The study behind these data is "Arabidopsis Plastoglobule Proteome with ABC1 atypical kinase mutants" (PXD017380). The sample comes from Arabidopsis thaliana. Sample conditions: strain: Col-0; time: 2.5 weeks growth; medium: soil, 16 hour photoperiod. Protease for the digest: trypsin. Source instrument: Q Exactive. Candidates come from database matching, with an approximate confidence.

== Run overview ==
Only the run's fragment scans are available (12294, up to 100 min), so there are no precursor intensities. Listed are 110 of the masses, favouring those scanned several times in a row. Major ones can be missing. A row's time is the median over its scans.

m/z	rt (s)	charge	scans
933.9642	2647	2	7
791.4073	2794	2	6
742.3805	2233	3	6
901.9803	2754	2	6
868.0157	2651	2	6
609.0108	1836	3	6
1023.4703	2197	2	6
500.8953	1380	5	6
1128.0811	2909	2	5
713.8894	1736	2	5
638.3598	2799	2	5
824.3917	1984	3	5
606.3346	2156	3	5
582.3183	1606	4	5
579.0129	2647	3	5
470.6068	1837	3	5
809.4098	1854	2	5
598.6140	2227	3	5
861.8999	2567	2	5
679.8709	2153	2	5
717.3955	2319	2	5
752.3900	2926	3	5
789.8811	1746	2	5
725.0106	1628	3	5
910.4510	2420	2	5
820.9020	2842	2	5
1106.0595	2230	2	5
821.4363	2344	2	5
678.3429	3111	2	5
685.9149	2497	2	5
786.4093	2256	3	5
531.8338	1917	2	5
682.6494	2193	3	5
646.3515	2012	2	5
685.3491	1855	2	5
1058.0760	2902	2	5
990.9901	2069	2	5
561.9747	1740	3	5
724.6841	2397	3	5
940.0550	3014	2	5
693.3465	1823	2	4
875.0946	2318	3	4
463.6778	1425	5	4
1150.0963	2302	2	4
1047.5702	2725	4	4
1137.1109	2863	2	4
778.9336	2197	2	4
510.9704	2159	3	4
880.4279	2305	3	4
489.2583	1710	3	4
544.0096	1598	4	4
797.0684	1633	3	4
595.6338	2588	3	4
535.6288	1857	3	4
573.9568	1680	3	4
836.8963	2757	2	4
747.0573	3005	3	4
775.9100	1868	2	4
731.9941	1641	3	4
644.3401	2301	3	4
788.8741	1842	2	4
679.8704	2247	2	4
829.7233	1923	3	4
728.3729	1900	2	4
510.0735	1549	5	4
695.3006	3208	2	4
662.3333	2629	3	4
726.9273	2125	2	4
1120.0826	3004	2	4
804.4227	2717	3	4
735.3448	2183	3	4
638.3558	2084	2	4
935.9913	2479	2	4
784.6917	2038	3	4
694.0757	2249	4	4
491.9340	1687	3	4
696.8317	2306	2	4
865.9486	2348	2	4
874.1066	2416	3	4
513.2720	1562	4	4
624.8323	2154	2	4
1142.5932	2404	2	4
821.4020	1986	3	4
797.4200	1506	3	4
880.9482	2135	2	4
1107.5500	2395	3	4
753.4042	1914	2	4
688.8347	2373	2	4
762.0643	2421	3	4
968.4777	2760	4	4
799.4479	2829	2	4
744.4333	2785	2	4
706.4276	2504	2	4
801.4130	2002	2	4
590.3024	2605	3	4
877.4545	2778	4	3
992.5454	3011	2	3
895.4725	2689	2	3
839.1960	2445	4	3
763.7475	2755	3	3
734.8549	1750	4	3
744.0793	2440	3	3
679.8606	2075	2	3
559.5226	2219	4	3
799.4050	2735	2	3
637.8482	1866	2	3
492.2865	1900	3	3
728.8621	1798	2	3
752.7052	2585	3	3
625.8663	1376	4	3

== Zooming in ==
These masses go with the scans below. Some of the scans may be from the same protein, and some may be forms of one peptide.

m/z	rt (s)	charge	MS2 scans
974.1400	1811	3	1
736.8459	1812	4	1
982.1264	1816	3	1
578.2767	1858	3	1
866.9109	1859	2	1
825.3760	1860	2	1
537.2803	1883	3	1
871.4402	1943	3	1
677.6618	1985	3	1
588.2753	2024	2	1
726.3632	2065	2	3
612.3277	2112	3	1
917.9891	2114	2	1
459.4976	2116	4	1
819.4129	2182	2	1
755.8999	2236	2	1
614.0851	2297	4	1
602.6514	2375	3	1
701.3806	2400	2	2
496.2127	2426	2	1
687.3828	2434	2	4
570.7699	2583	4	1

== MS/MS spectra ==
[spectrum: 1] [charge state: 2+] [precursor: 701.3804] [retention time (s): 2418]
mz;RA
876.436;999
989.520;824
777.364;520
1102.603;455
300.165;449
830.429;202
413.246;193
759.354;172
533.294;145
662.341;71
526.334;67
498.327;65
Fragment annotation: 413.246 = b4, 533.294 = y5, 662.341 = y6, 759.354 = y7-H2O, 777.364 = y7, 876.436 = y8, 989.520 = y9, 1102.603 = y10
Candidate peptides:
1. GLELLVS[Formyl]EGESIK - 90%
From: Cytochrome f (petA, P56771)

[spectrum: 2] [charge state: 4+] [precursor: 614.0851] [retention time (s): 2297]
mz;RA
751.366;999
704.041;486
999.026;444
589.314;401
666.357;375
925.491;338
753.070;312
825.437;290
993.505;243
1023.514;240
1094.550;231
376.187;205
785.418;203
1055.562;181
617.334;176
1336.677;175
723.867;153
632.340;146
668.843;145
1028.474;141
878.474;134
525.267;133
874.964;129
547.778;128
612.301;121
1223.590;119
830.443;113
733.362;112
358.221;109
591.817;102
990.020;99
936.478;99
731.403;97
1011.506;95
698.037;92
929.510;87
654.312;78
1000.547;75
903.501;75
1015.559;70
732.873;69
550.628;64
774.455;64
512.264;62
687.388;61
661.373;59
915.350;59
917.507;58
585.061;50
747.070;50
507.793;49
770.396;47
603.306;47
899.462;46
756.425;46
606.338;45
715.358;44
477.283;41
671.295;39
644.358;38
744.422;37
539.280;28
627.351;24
Fragment annotation: 376.187 = y7++, 512.264 = y10++, 525.267 = y5, 547.778 = y11++, 550.628 = y15+++, 589.314 = y21++++, 612.301 = y12++, 617.334 = y17+++, 654.312 = y6, 666.357 = y18+++, 668.843 = y13++, 687.388 = b6-H2O, 704.041 = y19+++, 723.867 = y14-H2O++, 732.873 = y14++, 733.362 = y7-H2O, 751.366 = y7, 753.070 = y20+++, 785.418 = y21+++, 825.437 = y15++, 874.964 = y16++, 925.491 = y17++, 936.478 = y9, 990.020 = y18-H2O++, 999.026 = y18++, 1023.514 = y10, 1055.562 = y19++, 1094.550 = y11, 1223.590 = y12, 1336.677 = y13
Candidate peptides:
1. VPFLFTVK[Carbamidomethyl]QLEASGKPESFSGK - 90%
From: Oxygen-evolving enhancer protein 1-2, chloroplastic (PSBO2, Q9S841)

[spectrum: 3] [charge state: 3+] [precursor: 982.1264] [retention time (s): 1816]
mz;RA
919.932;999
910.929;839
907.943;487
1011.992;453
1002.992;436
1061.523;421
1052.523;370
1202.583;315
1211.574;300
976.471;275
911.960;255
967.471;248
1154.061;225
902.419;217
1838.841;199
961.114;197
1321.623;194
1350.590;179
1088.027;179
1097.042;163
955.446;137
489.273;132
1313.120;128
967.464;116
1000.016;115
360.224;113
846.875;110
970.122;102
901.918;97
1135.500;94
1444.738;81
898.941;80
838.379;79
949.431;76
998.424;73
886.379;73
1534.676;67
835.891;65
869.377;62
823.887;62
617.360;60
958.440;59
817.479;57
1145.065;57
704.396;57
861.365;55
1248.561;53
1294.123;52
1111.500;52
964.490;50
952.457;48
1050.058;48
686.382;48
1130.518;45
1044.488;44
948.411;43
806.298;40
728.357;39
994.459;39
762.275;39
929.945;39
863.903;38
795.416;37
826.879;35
Fragment annotation: 360.224 = y3, 489.273 = y4, 617.360 = y5, 686.382 = y6-H2O, 704.396 = y6, 806.298 = b9-NH3, 817.479 = y7, 826.879 = y15-H2O++, 835.891 = y15++, 910.929 = y17-H2O++, 919.932 = y17++, 967.464 = y18-H2O++, 976.471 = y18++, 1002.992 = y19-H2O++, 1011.992 = y19++, 1052.523 = y20-H2O++, 1061.523 = y20++, 1088.027 = y21-H2O++, 1097.042 = y21++, 1145.065 = y22-H2O++, 1154.061 = y22++, 1202.583 = y23-H2O++, 1211.574 = y23++, 1313.120 = y25-NH3++, 1321.623 = y25++, 1838.841 = y17
Candidate peptides:
1. GGSTGYDNAVALPAGGRGDEEELSKENVK, carrying an aluminium ion in place of three protons (+23.958 Da) at an undetermined site - 90%
From: Oxygen-evolving enhancer protein 1-2, chloroplastic (PSBO2, Q9S841)

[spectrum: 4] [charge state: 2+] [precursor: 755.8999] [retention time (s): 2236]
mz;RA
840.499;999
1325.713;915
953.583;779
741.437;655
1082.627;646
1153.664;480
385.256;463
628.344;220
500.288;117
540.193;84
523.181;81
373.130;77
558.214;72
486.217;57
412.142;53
Fragment annotation: 385.256 = y3, 500.288 = y4, 558.214 = b6, 628.344 = y5, 741.437 = y6, 840.499 = y7, 953.583 = y8, 1082.627 = y9, 1153.664 = y10, 1325.713 = y12
Candidate peptides:
1. GQGDAEIVLQDPLR - 99%
From: Cytochrome f (petA, P56771)

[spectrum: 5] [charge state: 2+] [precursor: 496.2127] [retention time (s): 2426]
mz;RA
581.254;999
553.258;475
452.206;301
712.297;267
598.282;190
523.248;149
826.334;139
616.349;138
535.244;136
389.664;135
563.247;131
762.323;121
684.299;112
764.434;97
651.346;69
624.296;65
Fragment annotation: none made
Candidate peptides: no confident match

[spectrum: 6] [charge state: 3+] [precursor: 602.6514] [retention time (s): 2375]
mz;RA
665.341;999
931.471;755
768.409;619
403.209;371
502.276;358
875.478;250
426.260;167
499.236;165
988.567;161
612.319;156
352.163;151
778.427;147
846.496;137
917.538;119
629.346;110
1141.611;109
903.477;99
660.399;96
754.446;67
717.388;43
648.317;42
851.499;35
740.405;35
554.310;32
Fragment annotation: 352.163 = b3, 403.209 = y4, 499.236 = b4, 502.276 = y5, 554.310 = int(HFLK[Formyl]), 612.319 = b5, 648.317 = y6-NH3, 665.341 = y6, 768.409 = b6, 778.427 = y7, 875.478 = y8, 903.477 = prec++, 931.471 = b7, 1141.611 = b9
Candidate peptides:
1. DVHFLK[Formyl]YPIYVGGNR - 90%
From: Cytochrome f (petA, P56771)

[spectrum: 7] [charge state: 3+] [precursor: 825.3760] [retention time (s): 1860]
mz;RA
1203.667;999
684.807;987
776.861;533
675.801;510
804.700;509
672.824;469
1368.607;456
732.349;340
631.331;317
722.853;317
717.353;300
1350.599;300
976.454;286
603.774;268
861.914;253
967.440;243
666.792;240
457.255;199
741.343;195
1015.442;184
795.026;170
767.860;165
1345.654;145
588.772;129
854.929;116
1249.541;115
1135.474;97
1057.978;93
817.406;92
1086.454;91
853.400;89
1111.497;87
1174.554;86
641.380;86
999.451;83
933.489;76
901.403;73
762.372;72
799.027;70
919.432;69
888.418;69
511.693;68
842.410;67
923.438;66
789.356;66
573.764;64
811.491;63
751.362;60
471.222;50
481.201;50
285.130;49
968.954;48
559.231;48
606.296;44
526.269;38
Fragment annotation: 675.801 = y13-H2O++, 684.807 = y13++, 732.349 = y14-H2O++, 741.343 = y14++, 767.860 = y15-H2O++, 776.861 = y15++, 817.406 = y16-H2O++, 853.400 = y17-NH3++, 861.914 = y17++, 923.438 = b20++, 967.440 = y19-H2O++, 976.454 = y19++, 1057.978 = y20++, 1086.454 = y9, 1350.599 = y13-H2O, 1368.607 = y13
Candidate peptides:
1. GGSTGYDNAVALPAGGRGDEEELSK with an aluminium ion in place of three protons (+23.958 Da); the site is not settled - 40%
From: Oxygen-evolving enhancer protein 1-2, chloroplastic (PSBO2, Q9S841), if the peptide is right

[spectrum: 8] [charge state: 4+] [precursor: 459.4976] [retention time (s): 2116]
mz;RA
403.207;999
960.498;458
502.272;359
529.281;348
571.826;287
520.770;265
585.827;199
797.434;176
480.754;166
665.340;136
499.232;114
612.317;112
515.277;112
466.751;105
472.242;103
Relative to scan 6, the neutral mass is about 29.03 Da heavier. The peaks in common include that scan's b4, b5, y4, y5 and y6. Shifted by that mass: scan 6's b6 to 797.434, b7 to 960.498.
Fragment annotation: 403.207 = y4, 472.242 = b7-NH3++, 480.754 = b7++, 499.232 = b4, 502.272 = y5, 520.770 = b8-NH3++, 529.281 = b8++, 585.827 = b9++, 612.317 = b5, 665.340 = y6, 797.434 = b6, 960.498 = b7
Candidate peptides:
1. DVHFLK[Carbamidomethyl]YPIYVGGNR - 85%
From: Cytochrome f (petA, P56771)

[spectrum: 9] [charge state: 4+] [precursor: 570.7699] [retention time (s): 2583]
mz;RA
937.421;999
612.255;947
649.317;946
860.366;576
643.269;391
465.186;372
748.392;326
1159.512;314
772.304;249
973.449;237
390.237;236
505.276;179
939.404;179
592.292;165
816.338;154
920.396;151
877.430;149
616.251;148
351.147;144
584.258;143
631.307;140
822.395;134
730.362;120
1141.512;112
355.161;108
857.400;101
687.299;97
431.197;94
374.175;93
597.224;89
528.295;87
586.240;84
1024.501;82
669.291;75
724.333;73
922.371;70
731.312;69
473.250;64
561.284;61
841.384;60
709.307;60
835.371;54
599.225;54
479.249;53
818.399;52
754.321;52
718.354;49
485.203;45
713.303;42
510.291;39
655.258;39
Fragment annotation: 374.175 = int(PFE), 390.237 = y4, 431.197 = int(EGPF), 479.249 = b4, 561.284 = y11++, 592.292 = y6, 631.307 = y7-H2O, 649.317 = y7, 713.303 = b6-H2O, 730.362 = y8-H2O, 731.312 = b6, 748.392 = y8, 860.366 = b7, 877.430 = y9, 973.449 = b8, 1024.501 = y10, 1141.512 = b10-H2O, 1159.512 = b10
Candidate peptides:
1. LTYTLDEIEGPFEVGSDGSVK and an aluminium ion in place of three protons (+23.958 Da), position not fixed by the fragments - 90%
From: Oxygen-evolving enhancer protein 1-2, chloroplastic (PSBO2, Q9S841)

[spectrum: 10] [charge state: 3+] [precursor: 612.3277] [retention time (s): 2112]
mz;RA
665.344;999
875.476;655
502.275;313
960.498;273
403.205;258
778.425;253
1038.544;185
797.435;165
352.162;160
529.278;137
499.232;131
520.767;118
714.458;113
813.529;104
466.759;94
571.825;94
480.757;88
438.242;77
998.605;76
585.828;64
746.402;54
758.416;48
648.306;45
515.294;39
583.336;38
Same neutral mass as scan 8, in a different charge state and at about the same time. Recurring here: that scan's b6, b7, b7++, b8++, b9++, y4, y5 and y6.
Fragment annotation: 352.162 = b3, 403.205 = y4, 438.242 = y8++, 480.757 = b7++, 499.232 = b4, 502.275 = y5, 520.767 = b8-NH3++, 529.278 = b8++, 583.336 = int(HFLK[Carbamidomethyl]), 585.828 = b9++, 648.306 = y6-NH3, 665.344 = y6, 778.425 = y7, 797.435 = b6, 875.476 = y8, 960.498 = b7, 1038.544 = y9
Candidate peptides:
1. DVHFLK[Carbamidomethyl]YPIYVGGNR - 75%
From: Cytochrome f (petA, P56771), if the peptide is right

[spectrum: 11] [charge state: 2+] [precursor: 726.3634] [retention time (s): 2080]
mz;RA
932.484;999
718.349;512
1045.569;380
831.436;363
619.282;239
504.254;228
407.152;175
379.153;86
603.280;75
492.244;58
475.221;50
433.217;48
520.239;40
Fragment annotation: 433.217 = y4, 492.244 = a5, 504.254 = y5, 520.239 = b5, 603.280 = b6-H2O, 619.282 = y6, 718.349 = y7, 831.436 = y8, 932.484 = y9, 1045.569 = y10
Candidate peptides:
1. GGYEITIVDASNGR - 99%
From: Cytochrome f (petA, P56771)

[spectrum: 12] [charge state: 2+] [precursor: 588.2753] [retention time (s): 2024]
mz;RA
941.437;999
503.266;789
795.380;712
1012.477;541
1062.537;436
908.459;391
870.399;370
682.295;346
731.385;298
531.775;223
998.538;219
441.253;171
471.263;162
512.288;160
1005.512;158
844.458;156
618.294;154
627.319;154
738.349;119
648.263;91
Fragment annotation: 441.253 = y3, 512.288 = y4, 627.319 = y5, 738.349 = y6-NH3, 870.399 = y7, 941.437 = y8, 1012.477 = y9
Candidate peptides:
1. YAADQDAFFK - 99%
From: L-ascorbate peroxidase S, chloroplastic/mitochondrial (APXS, Q42592)

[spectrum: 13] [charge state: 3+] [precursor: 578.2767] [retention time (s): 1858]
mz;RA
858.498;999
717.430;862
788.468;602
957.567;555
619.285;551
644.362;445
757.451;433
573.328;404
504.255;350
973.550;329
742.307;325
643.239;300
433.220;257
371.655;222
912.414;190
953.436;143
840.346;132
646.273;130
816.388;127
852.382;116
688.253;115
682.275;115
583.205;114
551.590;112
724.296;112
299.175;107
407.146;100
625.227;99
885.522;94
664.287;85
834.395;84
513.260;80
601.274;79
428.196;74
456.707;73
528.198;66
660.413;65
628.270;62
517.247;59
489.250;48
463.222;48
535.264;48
Fragment annotation: 371.655 = y7++, 428.196 = y8++, 433.220 = y4, 463.222 = int(GYEI), 504.255 = y5, 517.247 = b5-H2O, 535.264 = y10++, 625.227 = y6-H2O, 643.239 = y6, 646.273 = b6-H2O, 664.287 = b6, 724.296 = y7-H2O, 742.307 = y7
Candidate peptides:
1. EKGGYEITIVDASNGR with an aluminium ion in place of three protons (+23.958 Da); the site is not settled - 40%
From: Cytochrome f (petA, P56771), if the peptide is right

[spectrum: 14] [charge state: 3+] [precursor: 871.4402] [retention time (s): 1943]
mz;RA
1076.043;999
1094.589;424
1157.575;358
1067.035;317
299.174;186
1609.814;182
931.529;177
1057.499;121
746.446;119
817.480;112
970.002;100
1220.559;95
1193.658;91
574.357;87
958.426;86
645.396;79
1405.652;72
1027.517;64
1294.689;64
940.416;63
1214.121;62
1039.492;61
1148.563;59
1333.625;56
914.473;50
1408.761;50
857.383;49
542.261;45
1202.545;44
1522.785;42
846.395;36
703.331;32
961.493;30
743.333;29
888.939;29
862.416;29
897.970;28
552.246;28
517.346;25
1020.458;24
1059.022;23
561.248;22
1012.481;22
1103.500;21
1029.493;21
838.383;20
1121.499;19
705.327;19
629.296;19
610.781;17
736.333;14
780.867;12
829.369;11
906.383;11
Fragment annotation: 299.174 = b3, 542.261 = b5-NH3, 574.357 = y6, 629.296 = int(PDGSK[Carbamidomethyl]S), 645.396 = y7, 746.446 = y8, 817.480 = y9, 897.970 = y17++, 931.529 = y10, 961.493 = y19-NH3++, 970.002 = y19++, 1027.517 = y20++, 1039.492 = b20-H2O++, 1067.035 = y21-H2O++, 1076.043 = y21++, 1094.589 = y11, 1148.563 = y22-H2O++, 1157.575 = y22++, 1193.658 = y12, 1214.121 = y23++, 1294.689 = y13, 1408.761 = y14, 1522.785 = y15, 1609.814 = y16
Candidate peptides:
1. GQIYPDGSK[Carbamidomethyl]SNNTVYNATAGGIISK - 85%
From: Cytochrome f (petA, P56771)

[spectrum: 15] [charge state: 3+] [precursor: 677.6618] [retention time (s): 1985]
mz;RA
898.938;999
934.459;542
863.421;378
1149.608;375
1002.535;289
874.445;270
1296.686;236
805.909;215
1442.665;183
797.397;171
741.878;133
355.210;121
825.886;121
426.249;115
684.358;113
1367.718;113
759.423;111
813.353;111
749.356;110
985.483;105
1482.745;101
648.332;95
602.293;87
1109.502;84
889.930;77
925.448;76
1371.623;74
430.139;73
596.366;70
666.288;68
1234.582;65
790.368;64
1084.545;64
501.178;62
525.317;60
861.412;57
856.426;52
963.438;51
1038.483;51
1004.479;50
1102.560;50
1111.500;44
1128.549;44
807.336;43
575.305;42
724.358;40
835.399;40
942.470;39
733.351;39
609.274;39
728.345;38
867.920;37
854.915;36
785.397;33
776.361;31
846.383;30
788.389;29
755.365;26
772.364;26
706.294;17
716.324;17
Compared with scan 12, this peptide measures about 855.43 Da heavier. Shifted by that mass: scan 12's y3 to 1296.686 (y11 here), y4 to 1367.718 (y12 here), y5 to 1482.745 (y13 here).
Fragment annotation: 355.210 = y3, 426.249 = y4, 525.317 = y5, 575.305 = y10++, 684.358 = y12++, 733.351 = y13-NH3++, 741.878 = y13++, 759.423 = y7, 797.397 = y14-NH3++, 805.909 = y14++, 854.915 = y15-NH3++, 856.426 = y8-H2O, 863.421 = y15++, 874.445 = y8, 889.930 = y16-H2O++, 898.938 = y16++, 925.448 = y17-H2O++, 934.459 = y17++, 1002.535 = y9, 1149.608 = y10, 1296.686 = y11, 1367.718 = y12, 1482.745 = y13
Candidate peptides:
1. YAADQDAFFKDYAVAHAK - 99%
From: L-ascorbate peroxidase S, chloroplastic/mitochondrial (APXS, Q42592)

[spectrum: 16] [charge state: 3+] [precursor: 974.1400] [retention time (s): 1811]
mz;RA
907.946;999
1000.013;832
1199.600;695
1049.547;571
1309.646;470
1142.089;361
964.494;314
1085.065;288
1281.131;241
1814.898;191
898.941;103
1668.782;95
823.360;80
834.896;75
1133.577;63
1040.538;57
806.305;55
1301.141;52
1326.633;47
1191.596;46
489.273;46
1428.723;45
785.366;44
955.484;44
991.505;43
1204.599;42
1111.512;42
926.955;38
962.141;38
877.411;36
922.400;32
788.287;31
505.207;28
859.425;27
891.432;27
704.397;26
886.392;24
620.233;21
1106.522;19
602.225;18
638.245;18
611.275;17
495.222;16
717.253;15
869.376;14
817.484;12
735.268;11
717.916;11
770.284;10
Relative to scan 3, the neutral mass is about 23.96 Da lighter. Recurring here: scan 3's y4, y6 and y7. Shifted by that mass, divided by the ion's charge: scan 3's y17 to 1814.898, y17++ to 907.946, y18++ to 964.494, y19++ to 1000.013, y20++ to 1049.547.
Fragment annotation: 489.273 = y4, 505.207 = b6-H2O, 620.233 = b7-H2O, 638.245 = b7, 704.397 = y6, 735.268 = b8-NH3, 806.305 = b9-NH3, 817.484 = y7, 859.425 = y16++, 898.941 = y17-H2O++, 907.946 = y17++, 922.400 = b10, 955.484 = y18-H2O++, 964.494 = y18++, 991.505 = y19-NH3++, 1000.013 = y19++, 1040.538 = y20-H2O++, 1049.547 = y20++, 1085.065 = y21++, 1106.522 = b12, 1133.577 = y22-NH3++, 1142.089 = y22++, 1199.600 = y23++, 1281.131 = y24++, 1301.141 = y25-NH3++, 1309.646 = y25++, 1814.898 = y17
Candidate peptides:
1. GGSTGYDNAVALPAGGRGDEEELSKENVK - 99%
From: Oxygen-evolving enhancer protein 1-2, chloroplastic (PSBO2, Q9S841)

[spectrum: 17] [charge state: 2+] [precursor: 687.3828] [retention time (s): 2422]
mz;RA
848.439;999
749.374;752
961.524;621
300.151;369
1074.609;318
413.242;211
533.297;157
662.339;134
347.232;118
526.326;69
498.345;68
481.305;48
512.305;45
Against scan 1, the neutral mass is about 28.00 Da lighter. Recurring here: that scan's b4, y5 and y6. Moved by the same mass: scan 1's y7 to 749.374, y8 to 848.439, y9 to 961.524, y10 to 1074.609.
Fragment annotation: 347.232 = y3, 413.242 = b4, 526.326 = b5, 533.297 = y5, 662.339 = y6, 749.374 = y7, 848.439 = y8, 961.524 = y9, 1074.609 = y10
Candidate peptides:
1. GLELLVSEGESIK - 99%
From: Cytochrome f (petA, P56771)

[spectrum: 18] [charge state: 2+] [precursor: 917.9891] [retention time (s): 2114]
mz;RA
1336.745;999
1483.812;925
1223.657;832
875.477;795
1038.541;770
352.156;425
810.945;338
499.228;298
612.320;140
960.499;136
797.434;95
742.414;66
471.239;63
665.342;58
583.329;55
The same neutral mass as scan 8, at another charge and at about the same time. Shared peaks include scan 8's b4, b5, b6, b7 and y6.
Fragment annotation: 471.239 = a4, 499.228 = b4, 612.320 = b5, 665.342 = y6, 742.414 = y12++, 797.434 = b6, 810.945 = y13++, 875.477 = y8, 960.499 = b7, 1038.541 = y9, 1223.657 = y10, 1336.745 = y11, 1483.812 = y12
Candidate peptides:
1. DVHFLK[Carbamidomethyl]YPIYVGGNR - 90%
From: Cytochrome f (petA, P56771)

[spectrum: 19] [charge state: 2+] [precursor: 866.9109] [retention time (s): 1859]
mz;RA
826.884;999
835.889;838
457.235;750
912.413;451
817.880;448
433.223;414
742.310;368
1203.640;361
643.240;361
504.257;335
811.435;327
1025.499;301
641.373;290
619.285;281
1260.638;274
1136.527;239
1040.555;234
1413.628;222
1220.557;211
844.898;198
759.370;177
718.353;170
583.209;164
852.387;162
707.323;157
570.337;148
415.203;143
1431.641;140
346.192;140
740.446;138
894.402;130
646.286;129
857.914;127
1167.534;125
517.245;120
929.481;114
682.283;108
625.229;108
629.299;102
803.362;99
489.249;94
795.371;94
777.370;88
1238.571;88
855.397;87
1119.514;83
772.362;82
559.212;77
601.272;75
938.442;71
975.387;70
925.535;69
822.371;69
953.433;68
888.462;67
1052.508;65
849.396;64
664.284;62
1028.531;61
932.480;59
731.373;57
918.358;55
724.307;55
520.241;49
Fragment annotation: 346.192 = y3, 415.203 = y4-H2O, 433.223 = y4, 504.257 = y5, 517.245 = b5-H2O, 625.229 = y6-H2O, 643.240 = y6, 646.286 = b6-H2O, 664.284 = b6, 724.307 = y7-H2O, 742.310 = y7, 759.370 = b7-H2O, 777.370 = b7, 855.397 = y8, 857.914 = prec-H2O++, 938.442 = y9-H2O, 1052.508 = y10-NH3
Candidate peptides:
1. EKGGYEITIVDASNGR plus an aluminium ion in place of three protons (+23.958 Da), site not determined - 40%
From: Cytochrome f (petA, P56771), if the peptide is right

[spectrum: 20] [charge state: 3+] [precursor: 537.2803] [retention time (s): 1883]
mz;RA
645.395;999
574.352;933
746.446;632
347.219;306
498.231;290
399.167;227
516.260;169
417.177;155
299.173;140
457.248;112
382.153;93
Against scan 14, the neutral mass is about 1002.48 Da lighter. Shared peaks include scan 14's y6, y7 and y8.
Fragment annotation: 299.173 = int(AGGI), 399.167 = b4-H2O, 417.177 = b4, 498.231 = b5-H2O, 574.352 = y6, 645.395 = y7, 746.446 = y8
Candidate peptides:
1. SNNTVYNATAGGIISK - 90%
From: Cytochrome f (petA, P56771)

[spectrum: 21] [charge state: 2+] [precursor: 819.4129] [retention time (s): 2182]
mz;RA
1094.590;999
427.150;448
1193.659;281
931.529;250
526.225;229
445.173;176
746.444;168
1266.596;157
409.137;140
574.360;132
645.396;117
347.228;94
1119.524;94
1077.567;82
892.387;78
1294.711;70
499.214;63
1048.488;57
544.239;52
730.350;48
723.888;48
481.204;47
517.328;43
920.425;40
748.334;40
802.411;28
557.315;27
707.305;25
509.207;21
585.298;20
Fragment annotation: 347.228 = y3, 445.173 = b4, 526.225 = b5-H2O, 544.239 = b5, 574.360 = y6, 645.396 = y7, 707.305 = b6, 746.444 = y8, 892.387 = b8, 931.529 = y10, 1077.567 = y11-NH3, 1094.590 = y11, 1193.659 = y12, 1294.711 = y13
Candidate peptides:
1. S[Formyl]NNTVYNATAGGIISK - 45%
2. [Formyl]-SNNTVYNATAGGIISK - 35%
Localization is not certain.
From: Cytochrome f (petA, P56771)

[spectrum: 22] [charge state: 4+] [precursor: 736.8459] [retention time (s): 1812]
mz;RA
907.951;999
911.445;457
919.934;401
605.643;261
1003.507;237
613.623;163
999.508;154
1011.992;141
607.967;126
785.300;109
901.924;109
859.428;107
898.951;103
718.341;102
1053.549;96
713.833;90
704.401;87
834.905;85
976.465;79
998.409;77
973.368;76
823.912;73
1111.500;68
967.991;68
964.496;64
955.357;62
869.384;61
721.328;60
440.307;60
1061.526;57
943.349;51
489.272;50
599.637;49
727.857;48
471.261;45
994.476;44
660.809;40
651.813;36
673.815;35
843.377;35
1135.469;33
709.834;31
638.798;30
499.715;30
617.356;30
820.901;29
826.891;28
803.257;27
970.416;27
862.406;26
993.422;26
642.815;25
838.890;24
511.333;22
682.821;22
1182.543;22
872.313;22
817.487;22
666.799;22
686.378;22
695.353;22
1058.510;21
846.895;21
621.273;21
Same neutral mass and time as scan 3, whose y4, y5, y6, y7, y17++, y18++, y19++ and y20++ recur. So it is probably the same peptide, though this scan can't settle it alone.
Fragment annotation: none made
Candidate peptides: no reliable match

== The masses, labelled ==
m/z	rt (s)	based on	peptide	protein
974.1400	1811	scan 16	GGSTGYDNAVALPAGGRGDEEELSKENVK	PSBO2
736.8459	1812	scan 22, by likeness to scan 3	GGSTGYDNAVALPAGGRGDEEELSKENVK plus an aluminium ion in place of three protons (+23.958 Da), site not determined	PSBO2
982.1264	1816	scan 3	GGSTGYDNAVALPAGGRGDEEELSKENVK + an aluminium ion in place of three protons (+23.958 Da) (site open)	PSBO2
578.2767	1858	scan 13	EKGGYEITIVDASNGR, carrying an aluminium ion in place of three protons (+23.958 Da) at an undetermined site (only a guess)	petA, if the peptide is right
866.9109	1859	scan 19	EKGGYEITIVDASNGR with an aluminium ion in place of three protons (+23.958 Da) (unlocalised) (only a guess)	petA, if the peptide is right
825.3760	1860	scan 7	GGSTGYDNAVALPAGGRGDEEELSK and an aluminium ion in place of three protons (+23.958 Da), position not fixed by the fragments (only a guess)	PSBO2, if the peptide is right
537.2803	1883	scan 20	SNNTVYNATAGGIISK	petA
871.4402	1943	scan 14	GQIYPDGSK[Carbamidomethyl]SNNTVYNATAGGIISK	petA
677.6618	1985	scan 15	YAADQDAFFKDYAVAHAK	APXS
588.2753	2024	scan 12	YAADQDAFFK	APXS
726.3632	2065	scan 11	GGYEITIVDASNGR	petA
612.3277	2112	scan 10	DVHFLK[Carbamidomethyl]YPIYVGGNR (uncertain)	petA, if the peptide is right
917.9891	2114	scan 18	DVHFLK[Carbamidomethyl]YPIYVGGNR	petA
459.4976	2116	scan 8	DVHFLK[Carbamidomethyl]YPIYVGGNR	petA
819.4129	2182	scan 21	S[Formyl]NNTVYNATAGGIISK (site uncertain)	petA
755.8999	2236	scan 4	GQGDAEIVLQDPLR	petA
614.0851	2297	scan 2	VPFLFTVK[Carbamidomethyl]QLEASGKPESFSGK	PSBO2
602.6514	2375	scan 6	DVHFLK[Formyl]YPIYVGGNR	petA
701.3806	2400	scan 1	GLELLVS[Formyl]EGESIK	petA
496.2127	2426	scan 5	unknown	-
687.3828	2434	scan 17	GLELLVSEGESIK	petA
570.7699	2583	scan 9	LTYTLDEIEGPFEVGSDGSVK with an aluminium ion in place of three protons (+23.958 Da); the site is not settled	PSBO2

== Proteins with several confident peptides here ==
- Scans 1, 4, 6, 8, 11, 14, 17, 18, 20 and 21: 6 peptides of Cytochrome f (petA, P56771). These scans cover residues 175-189, 192-216, 223-236, 245-257 and 272-285 of its 320 residues. Scans 10, 13 and 19 may belong here too.
- Scans 2, 3, 9 and 16: 3 peptides of Oxygen-evolving enhancer protein 1-2, chloroplastic (PSBO2, Q9S841). These scans cover residues 166-186, 208-229 and 247-275 of its 331 residues. Scan 7 may belong here too.
- Scans 12 and 15: 2 peptides of L-ascorbate peroxidase S, chloroplastic/mitochondrial (APXS, Q42592). These scans cover residues 339-356 of its 372 residues.